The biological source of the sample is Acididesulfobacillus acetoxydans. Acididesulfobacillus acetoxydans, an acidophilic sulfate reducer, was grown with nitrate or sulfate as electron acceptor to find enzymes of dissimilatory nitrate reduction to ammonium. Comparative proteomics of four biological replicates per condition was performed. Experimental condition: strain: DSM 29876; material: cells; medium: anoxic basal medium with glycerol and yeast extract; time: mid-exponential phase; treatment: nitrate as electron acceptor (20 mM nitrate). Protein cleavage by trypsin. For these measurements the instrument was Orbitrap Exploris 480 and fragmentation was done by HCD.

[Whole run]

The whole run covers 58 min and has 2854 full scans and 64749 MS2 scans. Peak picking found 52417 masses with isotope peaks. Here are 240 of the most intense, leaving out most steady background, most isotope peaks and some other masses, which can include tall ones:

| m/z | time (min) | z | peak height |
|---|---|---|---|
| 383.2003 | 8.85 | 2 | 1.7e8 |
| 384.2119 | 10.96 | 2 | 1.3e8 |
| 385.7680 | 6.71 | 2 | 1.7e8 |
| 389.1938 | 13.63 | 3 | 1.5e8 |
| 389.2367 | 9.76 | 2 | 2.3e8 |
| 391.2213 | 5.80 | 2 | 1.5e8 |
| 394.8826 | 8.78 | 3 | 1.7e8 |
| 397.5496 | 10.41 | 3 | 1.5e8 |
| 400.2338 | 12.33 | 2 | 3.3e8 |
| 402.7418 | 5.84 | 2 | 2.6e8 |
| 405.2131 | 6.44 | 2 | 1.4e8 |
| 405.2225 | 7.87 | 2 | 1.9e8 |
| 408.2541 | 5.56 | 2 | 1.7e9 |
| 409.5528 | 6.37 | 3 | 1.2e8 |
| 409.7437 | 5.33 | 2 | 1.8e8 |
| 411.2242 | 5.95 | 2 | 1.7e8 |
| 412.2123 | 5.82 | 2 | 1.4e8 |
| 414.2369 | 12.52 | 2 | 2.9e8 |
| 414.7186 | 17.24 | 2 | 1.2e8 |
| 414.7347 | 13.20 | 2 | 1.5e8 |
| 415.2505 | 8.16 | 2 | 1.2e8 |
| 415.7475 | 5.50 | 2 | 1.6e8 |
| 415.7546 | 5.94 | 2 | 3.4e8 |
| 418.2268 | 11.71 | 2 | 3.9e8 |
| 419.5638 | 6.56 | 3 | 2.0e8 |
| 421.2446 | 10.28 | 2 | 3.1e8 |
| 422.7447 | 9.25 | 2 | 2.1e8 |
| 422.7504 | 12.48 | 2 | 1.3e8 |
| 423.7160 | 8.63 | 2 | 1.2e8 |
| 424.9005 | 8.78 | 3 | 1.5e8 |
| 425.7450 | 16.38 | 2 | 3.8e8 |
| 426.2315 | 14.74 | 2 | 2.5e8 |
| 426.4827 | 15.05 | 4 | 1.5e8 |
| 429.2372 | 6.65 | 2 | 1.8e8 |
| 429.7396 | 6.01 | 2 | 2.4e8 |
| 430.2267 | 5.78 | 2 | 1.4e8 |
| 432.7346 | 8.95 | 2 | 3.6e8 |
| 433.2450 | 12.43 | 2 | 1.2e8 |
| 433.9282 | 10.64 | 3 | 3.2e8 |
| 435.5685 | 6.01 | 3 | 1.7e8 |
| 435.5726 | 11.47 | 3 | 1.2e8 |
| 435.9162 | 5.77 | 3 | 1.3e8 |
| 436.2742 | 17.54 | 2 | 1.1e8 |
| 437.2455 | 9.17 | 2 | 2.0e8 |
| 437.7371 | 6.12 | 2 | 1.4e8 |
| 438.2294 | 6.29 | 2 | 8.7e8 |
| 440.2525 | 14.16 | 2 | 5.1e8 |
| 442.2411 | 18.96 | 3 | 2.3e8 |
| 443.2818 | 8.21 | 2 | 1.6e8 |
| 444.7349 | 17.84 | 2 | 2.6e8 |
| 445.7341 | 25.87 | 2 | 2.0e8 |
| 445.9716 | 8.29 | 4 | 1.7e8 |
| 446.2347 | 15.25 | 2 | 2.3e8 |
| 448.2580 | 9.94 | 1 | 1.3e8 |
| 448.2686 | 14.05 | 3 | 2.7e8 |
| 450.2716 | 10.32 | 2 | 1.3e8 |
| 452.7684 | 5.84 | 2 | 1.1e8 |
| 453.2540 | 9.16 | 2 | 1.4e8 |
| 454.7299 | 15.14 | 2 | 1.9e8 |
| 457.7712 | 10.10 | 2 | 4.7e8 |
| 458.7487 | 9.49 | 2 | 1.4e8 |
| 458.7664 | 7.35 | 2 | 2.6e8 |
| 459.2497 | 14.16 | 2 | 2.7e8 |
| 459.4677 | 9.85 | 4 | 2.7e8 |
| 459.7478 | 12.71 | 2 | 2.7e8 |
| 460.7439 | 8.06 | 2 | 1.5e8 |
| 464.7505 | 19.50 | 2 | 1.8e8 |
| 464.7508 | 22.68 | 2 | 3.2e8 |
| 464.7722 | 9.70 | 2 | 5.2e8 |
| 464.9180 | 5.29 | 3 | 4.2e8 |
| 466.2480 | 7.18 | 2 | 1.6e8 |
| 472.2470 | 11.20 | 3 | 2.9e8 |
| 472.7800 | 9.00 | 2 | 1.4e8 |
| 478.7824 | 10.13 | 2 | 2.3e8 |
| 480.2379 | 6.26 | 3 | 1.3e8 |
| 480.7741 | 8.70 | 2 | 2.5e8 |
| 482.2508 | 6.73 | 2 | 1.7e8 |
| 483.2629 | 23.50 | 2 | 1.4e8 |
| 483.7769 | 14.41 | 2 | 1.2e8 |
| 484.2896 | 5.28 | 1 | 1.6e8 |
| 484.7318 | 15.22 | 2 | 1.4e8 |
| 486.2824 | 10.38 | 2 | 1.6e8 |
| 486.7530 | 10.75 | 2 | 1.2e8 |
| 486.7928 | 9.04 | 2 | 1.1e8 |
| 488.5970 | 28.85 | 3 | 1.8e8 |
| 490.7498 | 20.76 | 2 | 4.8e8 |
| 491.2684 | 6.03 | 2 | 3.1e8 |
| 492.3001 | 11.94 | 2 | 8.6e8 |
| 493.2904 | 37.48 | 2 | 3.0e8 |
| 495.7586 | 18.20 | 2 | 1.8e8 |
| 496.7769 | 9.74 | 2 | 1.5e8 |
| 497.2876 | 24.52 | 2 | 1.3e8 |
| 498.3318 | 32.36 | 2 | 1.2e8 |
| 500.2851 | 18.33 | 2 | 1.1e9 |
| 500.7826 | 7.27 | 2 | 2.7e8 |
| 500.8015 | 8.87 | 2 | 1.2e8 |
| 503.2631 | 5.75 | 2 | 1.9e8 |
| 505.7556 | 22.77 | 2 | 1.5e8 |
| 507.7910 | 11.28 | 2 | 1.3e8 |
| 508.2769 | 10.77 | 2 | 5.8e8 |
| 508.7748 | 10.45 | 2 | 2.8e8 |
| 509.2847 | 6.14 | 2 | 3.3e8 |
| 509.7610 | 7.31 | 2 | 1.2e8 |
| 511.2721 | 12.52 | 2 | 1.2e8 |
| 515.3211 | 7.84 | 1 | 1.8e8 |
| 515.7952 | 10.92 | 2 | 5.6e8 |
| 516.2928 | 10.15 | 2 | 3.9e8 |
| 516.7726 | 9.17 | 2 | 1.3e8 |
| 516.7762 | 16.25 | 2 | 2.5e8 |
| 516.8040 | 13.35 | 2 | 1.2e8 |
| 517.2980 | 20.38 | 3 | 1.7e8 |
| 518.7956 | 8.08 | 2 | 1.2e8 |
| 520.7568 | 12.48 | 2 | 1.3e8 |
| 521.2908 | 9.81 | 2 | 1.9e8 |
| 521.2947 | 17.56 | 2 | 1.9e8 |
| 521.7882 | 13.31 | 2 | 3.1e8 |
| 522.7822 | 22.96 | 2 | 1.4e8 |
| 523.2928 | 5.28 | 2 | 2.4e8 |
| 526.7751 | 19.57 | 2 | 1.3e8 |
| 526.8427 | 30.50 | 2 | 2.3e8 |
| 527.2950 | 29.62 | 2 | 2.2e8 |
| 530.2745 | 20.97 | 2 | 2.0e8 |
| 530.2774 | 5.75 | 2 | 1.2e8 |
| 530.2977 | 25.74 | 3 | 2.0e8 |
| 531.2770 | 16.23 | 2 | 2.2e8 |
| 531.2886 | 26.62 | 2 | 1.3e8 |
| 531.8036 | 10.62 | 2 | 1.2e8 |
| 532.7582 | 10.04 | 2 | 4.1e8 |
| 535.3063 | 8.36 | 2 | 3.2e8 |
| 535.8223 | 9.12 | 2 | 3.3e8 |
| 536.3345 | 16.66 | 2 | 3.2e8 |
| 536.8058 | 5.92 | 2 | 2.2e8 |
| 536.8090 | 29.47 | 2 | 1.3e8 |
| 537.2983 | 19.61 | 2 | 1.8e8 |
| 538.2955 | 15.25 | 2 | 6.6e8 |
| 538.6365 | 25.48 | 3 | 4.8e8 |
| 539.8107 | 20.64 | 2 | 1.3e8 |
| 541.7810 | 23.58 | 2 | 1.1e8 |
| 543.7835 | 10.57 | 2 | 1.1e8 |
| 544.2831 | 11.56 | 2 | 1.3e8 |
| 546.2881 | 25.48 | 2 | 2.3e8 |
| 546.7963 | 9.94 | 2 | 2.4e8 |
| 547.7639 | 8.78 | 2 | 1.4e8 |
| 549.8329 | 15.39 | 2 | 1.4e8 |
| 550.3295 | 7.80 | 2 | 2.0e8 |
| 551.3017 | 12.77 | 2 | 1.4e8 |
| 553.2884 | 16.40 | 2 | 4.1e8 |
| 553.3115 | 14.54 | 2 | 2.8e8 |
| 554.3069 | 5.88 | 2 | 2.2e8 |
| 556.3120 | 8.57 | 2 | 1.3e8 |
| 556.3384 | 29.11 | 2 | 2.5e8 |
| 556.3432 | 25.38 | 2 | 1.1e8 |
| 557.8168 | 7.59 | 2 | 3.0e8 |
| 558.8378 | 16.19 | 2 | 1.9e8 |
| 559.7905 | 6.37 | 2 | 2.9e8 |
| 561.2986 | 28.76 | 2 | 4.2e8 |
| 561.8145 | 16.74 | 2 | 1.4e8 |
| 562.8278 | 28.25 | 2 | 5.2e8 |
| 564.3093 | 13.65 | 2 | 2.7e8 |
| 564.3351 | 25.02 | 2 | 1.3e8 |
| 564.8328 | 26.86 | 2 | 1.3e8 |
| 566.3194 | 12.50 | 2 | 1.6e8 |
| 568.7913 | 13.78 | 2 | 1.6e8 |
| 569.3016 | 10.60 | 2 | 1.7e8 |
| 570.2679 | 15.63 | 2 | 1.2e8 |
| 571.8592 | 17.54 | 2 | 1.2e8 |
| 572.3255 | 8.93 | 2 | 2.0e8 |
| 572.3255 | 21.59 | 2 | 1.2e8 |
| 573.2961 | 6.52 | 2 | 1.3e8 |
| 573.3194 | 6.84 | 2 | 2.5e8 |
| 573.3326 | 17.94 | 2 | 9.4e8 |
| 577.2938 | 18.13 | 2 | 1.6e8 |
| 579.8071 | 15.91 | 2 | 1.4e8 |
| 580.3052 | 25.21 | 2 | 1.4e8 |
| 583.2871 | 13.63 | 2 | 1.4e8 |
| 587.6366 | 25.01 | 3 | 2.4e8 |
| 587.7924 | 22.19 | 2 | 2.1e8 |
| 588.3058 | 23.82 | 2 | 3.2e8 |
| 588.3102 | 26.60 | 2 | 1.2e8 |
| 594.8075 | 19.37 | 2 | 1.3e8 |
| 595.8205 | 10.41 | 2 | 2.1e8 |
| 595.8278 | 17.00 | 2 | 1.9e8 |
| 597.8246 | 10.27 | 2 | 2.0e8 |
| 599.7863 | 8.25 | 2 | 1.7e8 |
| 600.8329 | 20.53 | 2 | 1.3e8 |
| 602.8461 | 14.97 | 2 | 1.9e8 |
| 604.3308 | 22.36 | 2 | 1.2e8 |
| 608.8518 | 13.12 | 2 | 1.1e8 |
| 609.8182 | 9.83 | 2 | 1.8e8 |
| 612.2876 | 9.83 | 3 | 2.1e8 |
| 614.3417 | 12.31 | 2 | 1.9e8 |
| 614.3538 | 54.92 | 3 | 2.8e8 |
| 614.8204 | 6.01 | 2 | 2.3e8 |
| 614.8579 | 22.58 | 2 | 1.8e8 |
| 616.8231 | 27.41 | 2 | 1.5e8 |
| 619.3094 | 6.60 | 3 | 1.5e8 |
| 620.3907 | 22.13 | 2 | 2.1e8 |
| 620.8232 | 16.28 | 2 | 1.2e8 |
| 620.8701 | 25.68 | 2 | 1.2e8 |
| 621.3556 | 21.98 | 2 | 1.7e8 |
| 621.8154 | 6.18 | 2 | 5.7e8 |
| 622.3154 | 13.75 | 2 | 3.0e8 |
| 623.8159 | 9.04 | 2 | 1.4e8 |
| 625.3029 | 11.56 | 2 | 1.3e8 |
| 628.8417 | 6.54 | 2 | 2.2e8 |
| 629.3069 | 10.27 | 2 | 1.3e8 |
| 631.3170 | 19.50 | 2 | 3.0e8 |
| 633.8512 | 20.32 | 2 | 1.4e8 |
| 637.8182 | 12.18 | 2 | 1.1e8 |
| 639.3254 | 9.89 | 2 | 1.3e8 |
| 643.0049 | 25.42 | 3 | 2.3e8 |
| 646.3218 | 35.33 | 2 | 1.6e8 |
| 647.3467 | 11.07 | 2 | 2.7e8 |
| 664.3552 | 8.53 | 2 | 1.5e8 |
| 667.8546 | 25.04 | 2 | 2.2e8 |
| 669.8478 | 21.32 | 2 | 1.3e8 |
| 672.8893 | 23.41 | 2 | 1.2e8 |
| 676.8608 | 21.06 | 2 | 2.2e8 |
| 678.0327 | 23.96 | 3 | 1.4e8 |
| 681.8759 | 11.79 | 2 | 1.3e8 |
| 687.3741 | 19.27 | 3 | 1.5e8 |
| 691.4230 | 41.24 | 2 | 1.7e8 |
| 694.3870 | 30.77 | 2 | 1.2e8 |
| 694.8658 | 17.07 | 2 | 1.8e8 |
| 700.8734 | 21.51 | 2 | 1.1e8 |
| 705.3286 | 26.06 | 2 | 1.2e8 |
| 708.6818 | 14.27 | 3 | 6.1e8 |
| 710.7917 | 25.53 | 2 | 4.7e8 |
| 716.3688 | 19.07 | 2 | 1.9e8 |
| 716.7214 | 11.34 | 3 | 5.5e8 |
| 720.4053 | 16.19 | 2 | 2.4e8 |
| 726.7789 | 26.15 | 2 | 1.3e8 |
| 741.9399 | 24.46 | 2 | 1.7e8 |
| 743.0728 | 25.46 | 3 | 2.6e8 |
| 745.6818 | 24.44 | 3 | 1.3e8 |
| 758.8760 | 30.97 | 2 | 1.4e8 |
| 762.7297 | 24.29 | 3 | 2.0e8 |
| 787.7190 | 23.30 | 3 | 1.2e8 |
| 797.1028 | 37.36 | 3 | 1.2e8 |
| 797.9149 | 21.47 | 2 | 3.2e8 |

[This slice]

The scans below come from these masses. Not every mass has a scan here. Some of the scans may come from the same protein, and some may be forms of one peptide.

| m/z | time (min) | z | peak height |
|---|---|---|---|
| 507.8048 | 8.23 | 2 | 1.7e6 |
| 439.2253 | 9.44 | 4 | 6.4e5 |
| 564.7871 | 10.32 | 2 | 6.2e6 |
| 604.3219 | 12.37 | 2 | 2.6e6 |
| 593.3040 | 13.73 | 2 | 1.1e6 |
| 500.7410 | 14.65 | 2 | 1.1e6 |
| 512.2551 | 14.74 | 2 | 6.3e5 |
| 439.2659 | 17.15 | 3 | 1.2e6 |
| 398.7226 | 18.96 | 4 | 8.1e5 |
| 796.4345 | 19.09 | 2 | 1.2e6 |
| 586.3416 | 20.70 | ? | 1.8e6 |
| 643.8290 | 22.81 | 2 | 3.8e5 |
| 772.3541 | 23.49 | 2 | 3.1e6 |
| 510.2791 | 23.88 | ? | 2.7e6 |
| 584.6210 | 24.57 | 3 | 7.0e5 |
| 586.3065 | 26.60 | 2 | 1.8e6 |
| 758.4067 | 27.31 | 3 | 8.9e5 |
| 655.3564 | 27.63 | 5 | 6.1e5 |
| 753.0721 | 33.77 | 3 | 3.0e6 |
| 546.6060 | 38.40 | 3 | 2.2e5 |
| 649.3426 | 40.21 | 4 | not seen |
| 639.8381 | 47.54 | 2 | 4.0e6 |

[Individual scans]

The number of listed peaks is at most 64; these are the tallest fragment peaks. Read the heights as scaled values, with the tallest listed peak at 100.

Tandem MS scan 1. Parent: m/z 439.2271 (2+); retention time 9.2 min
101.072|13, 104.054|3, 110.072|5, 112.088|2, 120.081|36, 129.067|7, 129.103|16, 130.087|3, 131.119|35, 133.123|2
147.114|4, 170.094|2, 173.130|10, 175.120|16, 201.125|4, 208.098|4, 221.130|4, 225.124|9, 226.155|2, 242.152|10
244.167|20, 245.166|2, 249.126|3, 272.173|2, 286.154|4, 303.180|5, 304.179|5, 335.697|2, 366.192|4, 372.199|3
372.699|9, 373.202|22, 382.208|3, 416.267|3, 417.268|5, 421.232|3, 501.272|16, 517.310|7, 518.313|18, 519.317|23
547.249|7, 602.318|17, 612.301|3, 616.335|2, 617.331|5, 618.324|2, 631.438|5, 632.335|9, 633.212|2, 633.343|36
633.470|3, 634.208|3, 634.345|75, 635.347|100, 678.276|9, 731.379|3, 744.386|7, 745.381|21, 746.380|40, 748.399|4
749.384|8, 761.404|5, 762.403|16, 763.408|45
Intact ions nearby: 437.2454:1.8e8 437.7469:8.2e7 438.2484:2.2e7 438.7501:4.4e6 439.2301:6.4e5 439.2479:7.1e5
Best hit: GAFTGAEPK, probability 99%
Source protein: RNA polymerase sigma factor 54 interaction domain protein (DEACI_1912, A0A8S0W332)
Fragment ions: 101.072 a2+, 120.081 Imm-F, 129.067 b2+, 129.103 y1-H2O+, 130.087 y1-NH3+, 147.114 y1+, 226.155 y2-H2O+, 244.167 y2+, 366.192 y7-H2O++, 373.202 y3+, 501.272 y5+, 602.318 y6+, 731.379 y7-H2O+, 749.384 y7+

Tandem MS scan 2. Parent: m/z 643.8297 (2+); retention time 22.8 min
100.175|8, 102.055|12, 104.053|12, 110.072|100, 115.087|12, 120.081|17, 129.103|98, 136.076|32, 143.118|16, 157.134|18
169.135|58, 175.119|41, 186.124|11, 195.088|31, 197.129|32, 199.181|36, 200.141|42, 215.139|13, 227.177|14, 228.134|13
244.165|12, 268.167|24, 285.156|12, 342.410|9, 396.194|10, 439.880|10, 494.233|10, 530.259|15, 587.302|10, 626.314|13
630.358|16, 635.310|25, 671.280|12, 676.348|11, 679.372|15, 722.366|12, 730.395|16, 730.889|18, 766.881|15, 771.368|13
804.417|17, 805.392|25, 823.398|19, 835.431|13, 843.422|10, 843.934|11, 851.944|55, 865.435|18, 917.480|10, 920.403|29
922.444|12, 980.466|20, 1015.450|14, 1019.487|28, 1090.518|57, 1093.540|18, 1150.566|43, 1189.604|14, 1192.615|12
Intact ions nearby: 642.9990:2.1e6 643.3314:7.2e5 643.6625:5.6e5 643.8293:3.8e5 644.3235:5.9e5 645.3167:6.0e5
Best hit: PVAVDEMEAVAR, probability 99%
Source protein: Probable butyrate kinase (buk, A0A8S0WVZ8)
Fragment ions: 102.055 Imm-E, 104.053 Imm-M, 169.135 a2+, 175.119 y1+, 197.129 b2+, 268.167 b3+, 635.310 parent-NH3++, 676.348 y6+, 805.392 y7+, 920.403 y8+, 1019.487 y9+, 1090.518 y10+, 1189.604 y11+

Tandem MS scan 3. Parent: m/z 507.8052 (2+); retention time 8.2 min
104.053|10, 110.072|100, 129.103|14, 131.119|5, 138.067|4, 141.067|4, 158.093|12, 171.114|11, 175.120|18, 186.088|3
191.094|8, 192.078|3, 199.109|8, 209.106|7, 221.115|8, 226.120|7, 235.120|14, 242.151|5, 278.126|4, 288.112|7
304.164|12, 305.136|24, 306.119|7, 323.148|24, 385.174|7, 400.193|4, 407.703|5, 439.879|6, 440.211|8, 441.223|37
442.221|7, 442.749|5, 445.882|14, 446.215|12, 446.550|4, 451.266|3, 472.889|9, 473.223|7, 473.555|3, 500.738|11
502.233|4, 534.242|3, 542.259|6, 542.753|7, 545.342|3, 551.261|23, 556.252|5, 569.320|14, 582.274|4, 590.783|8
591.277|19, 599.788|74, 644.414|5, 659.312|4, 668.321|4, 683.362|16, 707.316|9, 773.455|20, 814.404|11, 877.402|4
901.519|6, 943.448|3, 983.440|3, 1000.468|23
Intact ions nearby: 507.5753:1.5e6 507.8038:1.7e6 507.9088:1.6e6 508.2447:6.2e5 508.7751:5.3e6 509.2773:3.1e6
Best hit: IQEVLREK, probability 90%
Source protein: Probable butyrate kinase (buk, A0A8S0WVZ8)
Fragment ions: 129.103 y1-H2O+, 242.151 b2+, 442.749 y7-NH3++, 451.266 y7++, 545.342 y4+, 644.414 y5+, 773.455 y6+, 901.519 y7+

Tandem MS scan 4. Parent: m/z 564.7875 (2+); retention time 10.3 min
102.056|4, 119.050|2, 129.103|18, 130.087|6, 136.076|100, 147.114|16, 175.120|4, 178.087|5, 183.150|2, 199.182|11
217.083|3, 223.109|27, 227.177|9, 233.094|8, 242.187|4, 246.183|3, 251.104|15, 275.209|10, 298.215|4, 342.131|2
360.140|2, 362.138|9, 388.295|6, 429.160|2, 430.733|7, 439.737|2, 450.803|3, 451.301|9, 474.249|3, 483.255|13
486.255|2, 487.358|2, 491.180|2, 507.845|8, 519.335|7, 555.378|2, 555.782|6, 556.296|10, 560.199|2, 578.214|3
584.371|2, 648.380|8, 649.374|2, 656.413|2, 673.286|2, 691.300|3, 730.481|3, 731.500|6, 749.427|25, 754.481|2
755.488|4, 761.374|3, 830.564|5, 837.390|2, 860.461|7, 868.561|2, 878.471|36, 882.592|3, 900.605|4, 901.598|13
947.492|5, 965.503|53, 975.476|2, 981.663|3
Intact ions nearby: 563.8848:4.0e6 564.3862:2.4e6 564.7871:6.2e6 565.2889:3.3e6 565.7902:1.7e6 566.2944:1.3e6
Best hit: YSETEMLKK, probability 99%
Source protein: Probable butyrate kinase (buk, A0A8S0WVZ8)
Fragment ions: 102.056 Imm-E, 129.103 y1-H2O+, 130.087 y1-NH3+, 136.076 Imm-Y, 147.114 y1+, 217.083 internal SE, 223.109 a2+, 233.094 b2-H2O+, 242.187 internal LK, 251.104 b2+, 275.209 y2+, 342.131 internal ETE-H2O, 360.140 internal ETE, 362.138 b3-H2O+, 388.295 y3+, 430.733 y7-H2O++, 439.737 y7++, 474.249 y8-H2O++, 483.255 y8++, 491.180 internal ETEM, 519.335 y4+, 555.782 parent-H2O++, 648.380 y5+, 749.427 y6+, 860.461 y7-H2O+, 878.471 y7+, 947.492 y8-H2O+, 965.503 y8+

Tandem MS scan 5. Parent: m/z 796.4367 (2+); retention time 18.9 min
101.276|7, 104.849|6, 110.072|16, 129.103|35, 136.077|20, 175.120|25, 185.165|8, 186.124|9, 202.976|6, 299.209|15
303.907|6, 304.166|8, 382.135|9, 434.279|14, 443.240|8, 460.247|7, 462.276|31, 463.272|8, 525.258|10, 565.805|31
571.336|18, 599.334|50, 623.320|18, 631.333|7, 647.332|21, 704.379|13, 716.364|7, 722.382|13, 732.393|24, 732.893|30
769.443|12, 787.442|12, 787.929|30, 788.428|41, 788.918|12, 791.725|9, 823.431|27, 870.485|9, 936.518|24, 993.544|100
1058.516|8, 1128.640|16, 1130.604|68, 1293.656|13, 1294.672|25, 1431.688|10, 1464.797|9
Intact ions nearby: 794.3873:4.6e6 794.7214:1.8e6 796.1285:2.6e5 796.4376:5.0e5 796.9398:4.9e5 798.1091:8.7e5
Best hit: KGIYHGLTVYGVER, probability 99%
Source protein: ATP-dependent 6-phosphofructokinase (pfkA, A0A8S0Y2V6)
Fragment ions: 110.072 Imm-H, 136.077 Imm-Y, 175.120 y1+, 186.124 b2+, 299.209 b3+, 304.166 y2+, 434.279 a4+, 460.247 y4+, 462.276 b4+, 565.805 y10++, 571.336 a5+, 599.334 b5+, 623.320 y5+, 647.332 y11++, 704.379 y6-H2O+, 722.382 y6+, 732.393 y13++, 732.893 y13++ 13C, 769.443 b7+, 787.442 parent-H2O++, 787.929 parent-NH3++, 788.428 parent-NH3++ 13C, 823.431 y7+, 870.485 b8+, 936.518 y8+, 993.544 y9+, 1130.604 y10+, 1293.656 y11+

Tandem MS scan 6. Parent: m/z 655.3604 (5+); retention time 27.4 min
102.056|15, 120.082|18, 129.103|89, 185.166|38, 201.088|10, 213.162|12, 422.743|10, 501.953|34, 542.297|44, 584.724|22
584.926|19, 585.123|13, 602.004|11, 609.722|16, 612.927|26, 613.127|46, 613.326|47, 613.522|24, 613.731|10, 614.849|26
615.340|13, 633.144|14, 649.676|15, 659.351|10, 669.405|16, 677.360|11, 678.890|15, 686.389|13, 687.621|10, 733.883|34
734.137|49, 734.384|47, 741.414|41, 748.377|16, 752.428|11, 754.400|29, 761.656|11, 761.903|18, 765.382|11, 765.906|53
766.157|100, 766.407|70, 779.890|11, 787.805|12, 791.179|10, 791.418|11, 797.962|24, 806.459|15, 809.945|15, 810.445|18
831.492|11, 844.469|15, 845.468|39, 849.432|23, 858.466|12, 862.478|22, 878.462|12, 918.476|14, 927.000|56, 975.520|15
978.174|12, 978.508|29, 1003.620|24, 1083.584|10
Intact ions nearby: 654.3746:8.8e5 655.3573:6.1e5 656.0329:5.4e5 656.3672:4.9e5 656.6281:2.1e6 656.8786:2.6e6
Best hit: no confident match

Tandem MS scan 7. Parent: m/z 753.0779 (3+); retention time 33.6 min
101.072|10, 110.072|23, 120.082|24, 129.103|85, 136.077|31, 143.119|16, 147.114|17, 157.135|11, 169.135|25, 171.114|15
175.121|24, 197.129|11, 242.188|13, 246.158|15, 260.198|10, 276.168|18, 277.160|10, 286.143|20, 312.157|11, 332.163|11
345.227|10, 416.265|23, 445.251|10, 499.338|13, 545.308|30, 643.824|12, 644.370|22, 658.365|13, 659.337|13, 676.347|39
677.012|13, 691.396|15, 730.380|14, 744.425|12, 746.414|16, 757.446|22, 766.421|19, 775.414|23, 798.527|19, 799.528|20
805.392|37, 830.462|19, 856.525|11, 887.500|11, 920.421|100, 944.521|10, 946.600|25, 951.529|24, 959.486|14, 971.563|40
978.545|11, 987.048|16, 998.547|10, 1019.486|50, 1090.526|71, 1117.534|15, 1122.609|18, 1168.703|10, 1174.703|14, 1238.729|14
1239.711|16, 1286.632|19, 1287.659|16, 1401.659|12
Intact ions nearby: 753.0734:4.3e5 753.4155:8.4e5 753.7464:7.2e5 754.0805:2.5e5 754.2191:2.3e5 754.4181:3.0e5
Relative to scan 2, the neutral mass is about 970.57 Da heavier. Shared peaks include that scan's y1+, y6+, y7+, y8+, y9+ and y10+. Moved by the same mass: that scan's b3+ to 1238.729 (b12+ here).
Best hit: IKAPAYIVDPVAVDEMEAVAR, probability 90%
Source protein: Probable butyrate kinase (buk, A0A8S0WVZ8)
Fragment ions: 136.077 Imm-Y, 143.119 internal VA-CO, 171.114 internal VA, 175.121 y1+, 197.129 b4-NH3++, 242.188 b2+, 246.158 y2+, 286.143 internal AVD, 312.157 internal VDP, 332.163 internal PAY, 345.227 y3+, 416.265 y4+, 545.308 y5+, 643.824 y12++, 644.370 b6+, 676.347 y6+, 805.392 y7+, 856.525 b8+, 920.421 y8+, 971.563 b9+, 1019.486 y9+, 1090.526 y10+, 1238.729 b12+, 1286.632 y12+, 1401.659 y13+

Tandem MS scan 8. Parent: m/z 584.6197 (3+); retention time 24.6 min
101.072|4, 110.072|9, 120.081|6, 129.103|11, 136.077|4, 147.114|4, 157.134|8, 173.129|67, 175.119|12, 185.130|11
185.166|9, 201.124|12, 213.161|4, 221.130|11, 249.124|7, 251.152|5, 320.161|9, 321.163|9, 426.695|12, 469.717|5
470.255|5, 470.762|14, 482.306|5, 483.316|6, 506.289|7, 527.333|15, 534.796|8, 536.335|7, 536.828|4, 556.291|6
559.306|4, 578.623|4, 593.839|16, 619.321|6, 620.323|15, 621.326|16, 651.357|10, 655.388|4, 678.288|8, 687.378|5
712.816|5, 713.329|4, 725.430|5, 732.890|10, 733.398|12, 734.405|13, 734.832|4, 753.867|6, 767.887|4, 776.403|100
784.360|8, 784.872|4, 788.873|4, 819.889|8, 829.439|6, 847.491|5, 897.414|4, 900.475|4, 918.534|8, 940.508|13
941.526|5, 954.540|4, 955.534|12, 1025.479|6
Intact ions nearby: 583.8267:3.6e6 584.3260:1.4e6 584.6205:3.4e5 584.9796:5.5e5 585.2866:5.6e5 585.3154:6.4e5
Best hit: IAVLTSGGDAPGMNAAIR with a calcium ion in place of two protons (+37.947 Da) (unlocalised), probability 40% / anything else, probability 60%
Source protein: ATP-dependent 6-phosphofructokinase (pfkA, A0A8S0Y2V6), if the peptide is right
Fragment ions: 157.134 a2+, 175.119 y1+, 185.130 b2+, 578.623 parent-H2O+++, 678.288 y14++, 734.832 y15++, 784.360 y16++, 819.889 y17++, 829.439 y8+, 900.475 y9+

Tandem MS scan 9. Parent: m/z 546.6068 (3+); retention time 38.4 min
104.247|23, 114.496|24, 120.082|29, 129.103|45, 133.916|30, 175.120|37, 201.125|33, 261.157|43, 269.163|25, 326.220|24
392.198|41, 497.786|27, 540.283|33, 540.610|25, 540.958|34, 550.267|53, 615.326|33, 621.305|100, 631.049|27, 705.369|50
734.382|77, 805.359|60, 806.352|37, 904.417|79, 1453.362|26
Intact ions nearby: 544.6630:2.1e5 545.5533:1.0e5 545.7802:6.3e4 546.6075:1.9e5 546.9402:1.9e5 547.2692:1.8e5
Best hit: GGNPSALDAVIASAMGGK, carrying a sodium ion in place of a proton (+21.982 Da) at an undetermined site, probability 40% / anything else, probability 60%
Source protein: ATP-dependent 6-phosphofructokinase (pfkA, A0A8S0Y2V6), if the peptide is right
Fragment ions: 129.103 y1-H2O+, 261.157 y3+, 392.198 y4+, 550.267 y6+, 621.305 y7+, 904.417 b10+

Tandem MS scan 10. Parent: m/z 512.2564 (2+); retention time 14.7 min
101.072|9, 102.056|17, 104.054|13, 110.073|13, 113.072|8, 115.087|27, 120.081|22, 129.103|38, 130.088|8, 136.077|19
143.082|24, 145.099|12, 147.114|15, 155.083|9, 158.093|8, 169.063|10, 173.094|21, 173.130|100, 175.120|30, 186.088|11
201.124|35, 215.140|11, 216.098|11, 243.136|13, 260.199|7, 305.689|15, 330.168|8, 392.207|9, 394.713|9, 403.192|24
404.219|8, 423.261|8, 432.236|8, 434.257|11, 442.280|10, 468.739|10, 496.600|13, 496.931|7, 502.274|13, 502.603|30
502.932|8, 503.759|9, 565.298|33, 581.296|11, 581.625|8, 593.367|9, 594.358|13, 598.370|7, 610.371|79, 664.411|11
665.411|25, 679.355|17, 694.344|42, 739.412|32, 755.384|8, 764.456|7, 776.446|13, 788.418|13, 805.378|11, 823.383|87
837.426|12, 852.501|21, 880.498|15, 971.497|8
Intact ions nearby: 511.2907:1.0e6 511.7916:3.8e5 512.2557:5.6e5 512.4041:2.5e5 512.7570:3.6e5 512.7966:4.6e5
Best hit: SLEEMMKR, probability 99%
Source protein: RNA polymerase sigma factor 54 interaction domain protein (DEACI_1912, A0A8S0W332)
Fragment ions: 102.056 Imm-E, 104.054 Imm-M, 158.093 y1-NH3+, 173.130 a2+, 175.120 y1+, 201.124 b2+, 330.168 b3+, 403.192 y6-H2O++, 434.257 y3+, 468.739 y7++, 565.298 y4+, 694.344 y5+, 805.378 y6-H2O+, 823.383 y6+

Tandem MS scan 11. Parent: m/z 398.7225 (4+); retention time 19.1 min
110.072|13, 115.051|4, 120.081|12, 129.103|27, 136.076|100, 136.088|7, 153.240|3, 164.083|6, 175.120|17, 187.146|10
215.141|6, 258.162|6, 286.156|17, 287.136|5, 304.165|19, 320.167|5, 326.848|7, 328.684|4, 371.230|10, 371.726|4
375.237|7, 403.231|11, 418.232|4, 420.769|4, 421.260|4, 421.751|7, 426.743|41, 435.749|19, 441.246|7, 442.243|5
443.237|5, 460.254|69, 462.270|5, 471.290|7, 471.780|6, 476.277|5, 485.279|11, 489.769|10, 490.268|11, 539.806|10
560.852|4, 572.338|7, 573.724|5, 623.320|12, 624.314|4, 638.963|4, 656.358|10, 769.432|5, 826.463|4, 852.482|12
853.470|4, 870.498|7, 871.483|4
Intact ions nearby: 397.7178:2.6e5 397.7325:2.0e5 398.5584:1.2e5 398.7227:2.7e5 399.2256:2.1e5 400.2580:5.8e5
Same neutral mass as scan 5, in a different charge state and at about the same time. Shared peaks include scan 5's b4+, b7+, b8+, y1+, y2+, y4+ and y5+.
Best hit: KGIYHGLTVYGVER, probability 99%
Source protein: ATP-dependent 6-phosphofructokinase (pfkA, A0A8S0Y2V6)
Fragment ions: 110.072 Imm-H, 136.076 Imm-Y, 175.120 y1+, 187.146 internal LT-CO, 215.141 internal LT, 286.156 y2-H2O+, 287.136 y2-NH3+, 304.165 y2+, 320.167 b6-NH3++, 328.684 b6++, 371.230 internal GLTV, 403.231 y3+, 426.743 b8-H2O++, 435.749 b8++, 442.243 y4-H2O+, 443.237 y4-NH3+, 460.254 y4+, 462.270 b4+, 476.277 b9-H2O++, 485.279 b9++, 623.320 y5+, 656.358 b6+, 769.432 b7+, 852.482 b8-H2O+, 853.470 b8-NH3+, 870.498 b8+

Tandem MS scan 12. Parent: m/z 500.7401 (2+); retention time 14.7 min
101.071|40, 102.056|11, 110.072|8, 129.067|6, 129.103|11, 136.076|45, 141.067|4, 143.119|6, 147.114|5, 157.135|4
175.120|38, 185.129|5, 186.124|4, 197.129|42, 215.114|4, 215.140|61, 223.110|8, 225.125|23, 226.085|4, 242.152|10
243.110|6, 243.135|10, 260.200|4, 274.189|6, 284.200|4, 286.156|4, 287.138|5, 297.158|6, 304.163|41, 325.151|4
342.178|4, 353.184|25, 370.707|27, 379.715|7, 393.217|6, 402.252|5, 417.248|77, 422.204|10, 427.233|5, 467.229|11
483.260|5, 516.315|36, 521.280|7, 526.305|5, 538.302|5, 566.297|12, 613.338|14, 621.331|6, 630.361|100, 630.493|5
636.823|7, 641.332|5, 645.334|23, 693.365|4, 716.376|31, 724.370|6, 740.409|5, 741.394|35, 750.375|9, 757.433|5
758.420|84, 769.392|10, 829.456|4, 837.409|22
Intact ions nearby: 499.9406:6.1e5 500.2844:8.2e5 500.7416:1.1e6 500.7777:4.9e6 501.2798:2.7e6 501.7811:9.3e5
Against scan 4, the neutral mass is about 128.09 Da lighter. Recurring here: that scan's y1+. Moved by the same mass: scan 4's y3+ to 260.200 (y2+ here), y6+ to 621.331 (y5+ here), y7+ to 750.375 (y6+ here), y8+ to 837.409 (y7+ here).
Best hit: YSETEMLK, probability 90%
Source protein: Probable butyrate kinase (buk, A0A8S0WVZ8)
Fragment ions: 102.056 Imm-E, 129.103 y1-H2O+, 136.076 Imm-Y, 147.114 y1+, 223.110 a2+, 260.200 y2+, 621.331 y5+, 750.375 y6+, 837.409 y7+
Likely also present: GLIAGADVQR, charge 2, m/z 500.29; its peaks: 175.120 y1+, 284.200 b3+, 402.252 y3+, 645.334 y6+, 716.376 y7+, 829.456 y8+

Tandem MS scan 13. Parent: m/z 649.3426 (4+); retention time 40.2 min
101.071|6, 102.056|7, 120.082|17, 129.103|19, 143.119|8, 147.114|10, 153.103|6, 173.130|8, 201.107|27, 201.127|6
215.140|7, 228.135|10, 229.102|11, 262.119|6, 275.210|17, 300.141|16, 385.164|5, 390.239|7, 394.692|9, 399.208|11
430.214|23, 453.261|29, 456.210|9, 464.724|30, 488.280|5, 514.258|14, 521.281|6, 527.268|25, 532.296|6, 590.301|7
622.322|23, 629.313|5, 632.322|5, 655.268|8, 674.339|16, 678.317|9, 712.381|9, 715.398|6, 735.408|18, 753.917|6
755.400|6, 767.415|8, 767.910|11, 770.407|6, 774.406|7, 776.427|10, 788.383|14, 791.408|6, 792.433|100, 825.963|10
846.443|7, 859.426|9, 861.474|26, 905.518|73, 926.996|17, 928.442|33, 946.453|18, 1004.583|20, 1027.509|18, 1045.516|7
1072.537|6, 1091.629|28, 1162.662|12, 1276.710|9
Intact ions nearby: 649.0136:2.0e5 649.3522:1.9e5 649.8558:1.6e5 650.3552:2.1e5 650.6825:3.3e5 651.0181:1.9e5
Best hit: unidentified

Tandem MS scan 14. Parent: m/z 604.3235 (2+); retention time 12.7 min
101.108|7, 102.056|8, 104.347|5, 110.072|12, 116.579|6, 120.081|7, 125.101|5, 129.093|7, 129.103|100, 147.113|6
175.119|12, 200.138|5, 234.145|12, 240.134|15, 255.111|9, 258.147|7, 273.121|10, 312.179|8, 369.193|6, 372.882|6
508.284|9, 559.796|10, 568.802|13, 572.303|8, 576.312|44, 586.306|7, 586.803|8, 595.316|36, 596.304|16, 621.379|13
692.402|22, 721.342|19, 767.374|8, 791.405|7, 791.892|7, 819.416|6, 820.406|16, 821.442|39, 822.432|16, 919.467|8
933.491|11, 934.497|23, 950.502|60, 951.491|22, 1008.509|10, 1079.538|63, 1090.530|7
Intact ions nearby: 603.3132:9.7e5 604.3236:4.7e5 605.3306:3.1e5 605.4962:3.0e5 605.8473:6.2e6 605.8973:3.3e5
Best hit: KEEEALVYRA, probability 99%
Source protein: Probable butyrate kinase (buk, A0A8S0WVZ8)
Fragment ions: 101.108 a1+, 102.056 Imm-E, 240.134 b2-H2O+, 258.147 b2+, 508.284 y4+, 559.796 b9++, 595.316 parent-H2O++, 621.379 y5+, 692.402 y6+, 821.442 y7+, 950.502 y8+, 1079.538 y9+

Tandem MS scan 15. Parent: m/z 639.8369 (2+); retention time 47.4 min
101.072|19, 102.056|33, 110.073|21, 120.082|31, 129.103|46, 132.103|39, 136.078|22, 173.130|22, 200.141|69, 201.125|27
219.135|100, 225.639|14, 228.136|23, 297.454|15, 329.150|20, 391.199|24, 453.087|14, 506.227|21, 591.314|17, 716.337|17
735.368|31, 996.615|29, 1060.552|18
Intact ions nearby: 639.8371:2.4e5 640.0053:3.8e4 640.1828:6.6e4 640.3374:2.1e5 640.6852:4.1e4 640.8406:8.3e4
Best hit: NLYDLAEQLSI, probability 99%
Source protein: ATP-dependent 6-phosphofructokinase (pfkA, A0A8S0Y2V6)
Fragment ions: 101.072 Imm-Q, 102.056 Imm-E, 132.103 y1+, 136.078 Imm-Y, 200.141 a2+, 201.125 y2-H2O+, 219.135 y2+, 228.136 b2+, 329.150 internal AEQ, 391.199 b3+, 506.227 b4+

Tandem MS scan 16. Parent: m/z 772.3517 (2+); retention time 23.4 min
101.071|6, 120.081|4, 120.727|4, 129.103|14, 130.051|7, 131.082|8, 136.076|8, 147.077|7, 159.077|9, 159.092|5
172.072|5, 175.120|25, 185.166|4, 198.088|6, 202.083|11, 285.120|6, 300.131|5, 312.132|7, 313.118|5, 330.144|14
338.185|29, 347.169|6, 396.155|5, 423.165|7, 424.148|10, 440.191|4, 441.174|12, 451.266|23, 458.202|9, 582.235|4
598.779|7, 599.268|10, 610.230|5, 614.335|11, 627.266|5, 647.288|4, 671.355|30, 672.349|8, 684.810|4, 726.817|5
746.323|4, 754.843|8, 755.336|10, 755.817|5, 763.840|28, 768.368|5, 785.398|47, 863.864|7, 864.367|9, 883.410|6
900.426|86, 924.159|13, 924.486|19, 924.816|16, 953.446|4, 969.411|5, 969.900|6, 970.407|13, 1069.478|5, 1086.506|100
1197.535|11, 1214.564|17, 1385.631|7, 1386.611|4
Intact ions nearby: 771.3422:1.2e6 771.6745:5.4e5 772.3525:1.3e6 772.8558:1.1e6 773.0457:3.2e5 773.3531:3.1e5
Best hit: GTGNQWDNGYIYR, probability 99%
Source protein: 4Fe-4S ferredoxin iron-sulfur binding domain protein (DEACI_2638, A0A8S0XXX1)
Fragment ions: 101.071 Imm-Q, 131.082 a2+, 136.076 Imm-Y, 159.077 b2+, 159.092 Imm-W, 172.072 internal GN, 175.120 y1+, 198.088 b3-H2O+, 300.131 internal GNQ, 312.132 b4-H2O+, 313.118 b4-NH3+, 330.144 b4+, 338.185 y2+, 440.191 b5-H2O+, 441.174 b5-NH3+, 451.266 y3+, 458.202 b5+, 598.779 y9-H2O++, 599.268 y9-NH3++, 614.335 y4+, 671.355 y5+, 684.810 y11-NH3++, 763.840 parent-NH3++, 768.368 y6-NH3+, 785.398 y6+, 900.426 y7+, 1069.478 y8-NH3+, 1086.506 y8+, 1197.535 y9-NH3+, 1214.564 y9+, 1385.631 y11+

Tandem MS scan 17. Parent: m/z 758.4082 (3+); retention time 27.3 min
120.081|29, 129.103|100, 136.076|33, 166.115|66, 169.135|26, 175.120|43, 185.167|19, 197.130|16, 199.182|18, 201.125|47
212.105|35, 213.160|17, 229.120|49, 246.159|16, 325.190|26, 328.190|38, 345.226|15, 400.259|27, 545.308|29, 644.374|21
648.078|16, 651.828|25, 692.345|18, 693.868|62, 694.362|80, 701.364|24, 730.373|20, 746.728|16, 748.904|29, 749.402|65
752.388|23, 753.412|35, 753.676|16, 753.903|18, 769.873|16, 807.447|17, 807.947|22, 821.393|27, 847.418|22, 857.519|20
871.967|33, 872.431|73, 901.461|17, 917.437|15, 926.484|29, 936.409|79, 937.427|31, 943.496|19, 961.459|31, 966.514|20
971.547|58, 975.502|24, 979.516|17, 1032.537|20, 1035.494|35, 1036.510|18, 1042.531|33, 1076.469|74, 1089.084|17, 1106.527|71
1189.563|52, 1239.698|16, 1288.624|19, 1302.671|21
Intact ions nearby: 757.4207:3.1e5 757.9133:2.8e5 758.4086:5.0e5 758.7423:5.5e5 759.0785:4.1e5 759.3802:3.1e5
Against scan 7, this peptide measures about 15.99 Da heavier. Recurring here: that scan's b6+, b9+, y1+, y2+, y3+ and y5+. Shifted by that mass: that scan's y6+ to 692.345, y7+ to 821.393, y8+ to 936.409, y9+ to 1035.494, y10+ to 1106.527.
Best hit: IKAPAYIVDPVAVDEM[Oxidation]EAVAR, probability 99%
Source protein: Probable butyrate kinase (buk, A0A8S0WVZ8)
Fragment ions: 136.076 Imm-Y, 175.120 y1+, 197.130 b4-NH3++, 246.159 y2+, 328.190 internal IVD, 345.226 y3+, 545.308 y5+, 644.374 b6+, 651.828 y12++, 692.345 y6+, 752.388 parent-H2O+++, 821.393 y7+, 936.409 y8+, 971.547 b9+, 1035.494 y9+, 1042.531 y10-CH4SO+, 1106.527 y10+, 1302.671 y12+

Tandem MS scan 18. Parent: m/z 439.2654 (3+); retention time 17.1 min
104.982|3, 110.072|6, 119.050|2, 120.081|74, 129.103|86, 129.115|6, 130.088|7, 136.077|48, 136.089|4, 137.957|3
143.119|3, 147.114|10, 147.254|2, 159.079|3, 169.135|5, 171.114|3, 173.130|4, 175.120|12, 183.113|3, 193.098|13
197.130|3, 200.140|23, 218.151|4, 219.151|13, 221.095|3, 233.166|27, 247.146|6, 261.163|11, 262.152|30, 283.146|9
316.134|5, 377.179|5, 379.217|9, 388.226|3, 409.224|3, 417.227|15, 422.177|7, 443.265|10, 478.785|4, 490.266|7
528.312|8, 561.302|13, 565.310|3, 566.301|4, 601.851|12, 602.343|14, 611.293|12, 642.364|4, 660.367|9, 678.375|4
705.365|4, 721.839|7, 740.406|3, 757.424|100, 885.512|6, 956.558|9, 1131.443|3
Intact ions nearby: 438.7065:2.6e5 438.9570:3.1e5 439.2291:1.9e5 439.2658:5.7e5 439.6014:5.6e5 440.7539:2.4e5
Best hit: IFVAKPVAIDSR, probability 99%
Source protein: Capsular polysaccharide biosynthesis protein CapD (DEACI_2081, A0A8S0Y0H7)
Fragment ions: 120.081 Imm-F, 129.115 Imm-R, 143.119 internal VA-CO, 169.135 internal PV-CO, 171.114 internal VA, 175.120 y1+, 197.130 internal PV, 200.140 internal AK, 219.151 internal FV-CO, 233.166 a2+, 247.146 internal FV, 261.163 b2+, 262.152 y2+, 377.179 y3+, 379.217 y7++, 443.265 y8++, 478.785 y9++, 490.266 y4+, 528.312 y10++, 561.302 y5+, 601.851 y11++, 642.364 y6-H2O+, 660.367 y6+, 740.406 y7-NH3+, 757.424 y7+, 885.512 y8+, 956.558 y9+

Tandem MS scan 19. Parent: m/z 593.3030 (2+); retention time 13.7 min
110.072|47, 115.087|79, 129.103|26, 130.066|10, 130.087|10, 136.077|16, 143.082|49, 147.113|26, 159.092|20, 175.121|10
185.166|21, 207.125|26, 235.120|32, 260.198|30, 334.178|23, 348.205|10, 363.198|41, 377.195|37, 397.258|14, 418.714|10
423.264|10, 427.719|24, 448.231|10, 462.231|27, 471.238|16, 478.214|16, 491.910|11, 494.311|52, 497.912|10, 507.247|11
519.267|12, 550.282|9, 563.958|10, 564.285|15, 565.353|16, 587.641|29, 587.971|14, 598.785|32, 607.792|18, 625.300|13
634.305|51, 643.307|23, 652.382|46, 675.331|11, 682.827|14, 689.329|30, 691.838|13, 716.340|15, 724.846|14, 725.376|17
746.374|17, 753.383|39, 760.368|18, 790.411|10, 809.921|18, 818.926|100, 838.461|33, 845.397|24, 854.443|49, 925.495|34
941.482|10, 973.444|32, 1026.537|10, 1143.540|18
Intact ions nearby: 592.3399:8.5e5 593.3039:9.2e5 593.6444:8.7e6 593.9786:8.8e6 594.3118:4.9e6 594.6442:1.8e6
Best hit: VLQEQSYYR, probability 90%
Source protein: RNA polymerase sigma factor 54 interaction domain protein (DEACI_1912, A0A8S0W332)
Fragment ions: 136.077 Imm-Y, 175.121 y1+, 185.166 a2+, 478.214 y7-H2O++, 716.340 y5+, 973.444 y7+
Likely also present: AAGYRPHTSWSAPHIK, charge 3, m/z 593.64; its peaks: 143.082 b2+, 147.113 y1+, 260.198 y2+, 397.258 y3+, 494.311 y4+, 519.267 b5+, 652.382 y6+, 753.383 b7+, 838.461 y7+, 925.495 y8+, 1026.537 y9+

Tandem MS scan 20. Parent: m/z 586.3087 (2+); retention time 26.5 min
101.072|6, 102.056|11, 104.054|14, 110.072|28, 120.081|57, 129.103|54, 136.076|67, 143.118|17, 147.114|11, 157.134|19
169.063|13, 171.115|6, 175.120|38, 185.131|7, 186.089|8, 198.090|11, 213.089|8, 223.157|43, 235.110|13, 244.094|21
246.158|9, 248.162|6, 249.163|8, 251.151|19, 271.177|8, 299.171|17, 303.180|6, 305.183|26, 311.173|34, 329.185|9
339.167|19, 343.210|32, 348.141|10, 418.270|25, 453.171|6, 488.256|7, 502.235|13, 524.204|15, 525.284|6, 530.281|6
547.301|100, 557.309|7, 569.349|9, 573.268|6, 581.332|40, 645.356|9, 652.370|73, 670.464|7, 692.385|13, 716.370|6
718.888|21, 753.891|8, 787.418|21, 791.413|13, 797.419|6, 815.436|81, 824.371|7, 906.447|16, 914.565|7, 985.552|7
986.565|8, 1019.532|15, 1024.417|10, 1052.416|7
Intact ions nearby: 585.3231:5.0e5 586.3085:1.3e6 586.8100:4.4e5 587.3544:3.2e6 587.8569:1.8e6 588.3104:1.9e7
Best hit: EGGLYAYLGTK, probability 99%
Source protein: Probable butyrate kinase (buk, A0A8S0WVZ8)
Fragment ions: 102.056 a1+, 129.103 y1-H2O+, 136.076 Imm-Y, 147.114 y1+, 169.063 b2-H2O+, 244.094 b3+, 248.162 y2+, 305.183 y3+, 339.167 b4-H2O+, 418.270 y4+, 502.235 b5-H2O+, 573.268 b6-H2O+, 581.332 y5+, 652.370 y6+, 797.419 y7-H2O+, 815.436 y7+, 906.447 b9-H2O+, 985.552 y9+

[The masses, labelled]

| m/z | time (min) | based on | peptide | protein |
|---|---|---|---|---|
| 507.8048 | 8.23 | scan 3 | IQEVLREK | buk |
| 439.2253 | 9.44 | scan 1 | GAFTGAEPK | RNA polymerase sigma factor 54 interaction domain protein (A0A8S0W332) |
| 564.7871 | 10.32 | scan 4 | YSETEMLKK | buk |
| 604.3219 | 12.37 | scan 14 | KEEEALVYRA | buk |
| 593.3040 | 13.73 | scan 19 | VLQEQSYYR | RNA polymerase sigma factor 54 interaction domain protein (A0A8S0W332) |
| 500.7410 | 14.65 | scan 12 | YSETEMLK | buk |
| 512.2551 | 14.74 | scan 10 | SLEEMMKR | RNA polymerase sigma factor 54 interaction domain protein (A0A8S0W332) |
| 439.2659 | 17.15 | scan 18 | IFVAKPVAIDSR | Capsular polysaccharide biosynthesis protein CapD (A0A8S0Y0H7) |
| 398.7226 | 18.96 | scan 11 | KGIYHGLTVYGVER | pfkA |
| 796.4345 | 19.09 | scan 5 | KGIYHGLTVYGVER | pfkA |
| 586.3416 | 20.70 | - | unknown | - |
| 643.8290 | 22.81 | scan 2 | PVAVDEMEAVAR | buk |
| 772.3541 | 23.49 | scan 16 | GTGNQWDNGYIYR | 4Fe-4S ferredoxin iron-sulfur binding domain protein (A0A8S0XXX1) |
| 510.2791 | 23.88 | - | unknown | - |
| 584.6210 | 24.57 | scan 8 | IAVLTSGGDAPGMNAAIR, carrying a calcium ion in place of two protons (+37.947 Da) at an undetermined site (only a guess) | pfkA, if the peptide is right |
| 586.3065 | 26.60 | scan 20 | EGGLYAYLGTK | buk |
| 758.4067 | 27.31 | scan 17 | IKAPAYIVDPVAVDEM[Oxidation]EAVAR | buk |
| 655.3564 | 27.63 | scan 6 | unknown | - |
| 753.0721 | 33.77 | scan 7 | IKAPAYIVDPVAVDEMEAVAR | buk |
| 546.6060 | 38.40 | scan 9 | GGNPSALDAVIASAMGGK with a sodium ion in place of a proton (+21.982 Da); the site is not settled (only a guess) | pfkA, if the peptide is right |
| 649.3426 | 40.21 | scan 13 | unknown | - |
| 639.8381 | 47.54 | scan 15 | NLYDLAEQLSI | pfkA |

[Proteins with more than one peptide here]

- Scans 1, 10 and 19: 3 peptides of RNA polymerase sigma factor 54 interaction domain protein (DEACI_1912, A0A8S0W332). These scans cover residues 220-228, 261-269 and 289-296 of its 452 residues.
- Scans 2, 3, 4, 7, 12, 14, 17 and 20: 7 peptides of Probable butyrate kinase (buk, A0A8S0WVZ8). These scans cover residues 89-96, 155-175, 266-274, 278-288 and 381-390 of its 390 residues.
- Scans 5, 11 and 15: 2 peptides of ATP-dependent 6-phosphofructokinase (pfkA, A0A8S0Y2V6). These scans cover residues 30-43 and 313-323 of its 323 residues. Scans 8 and 9 may belong here too.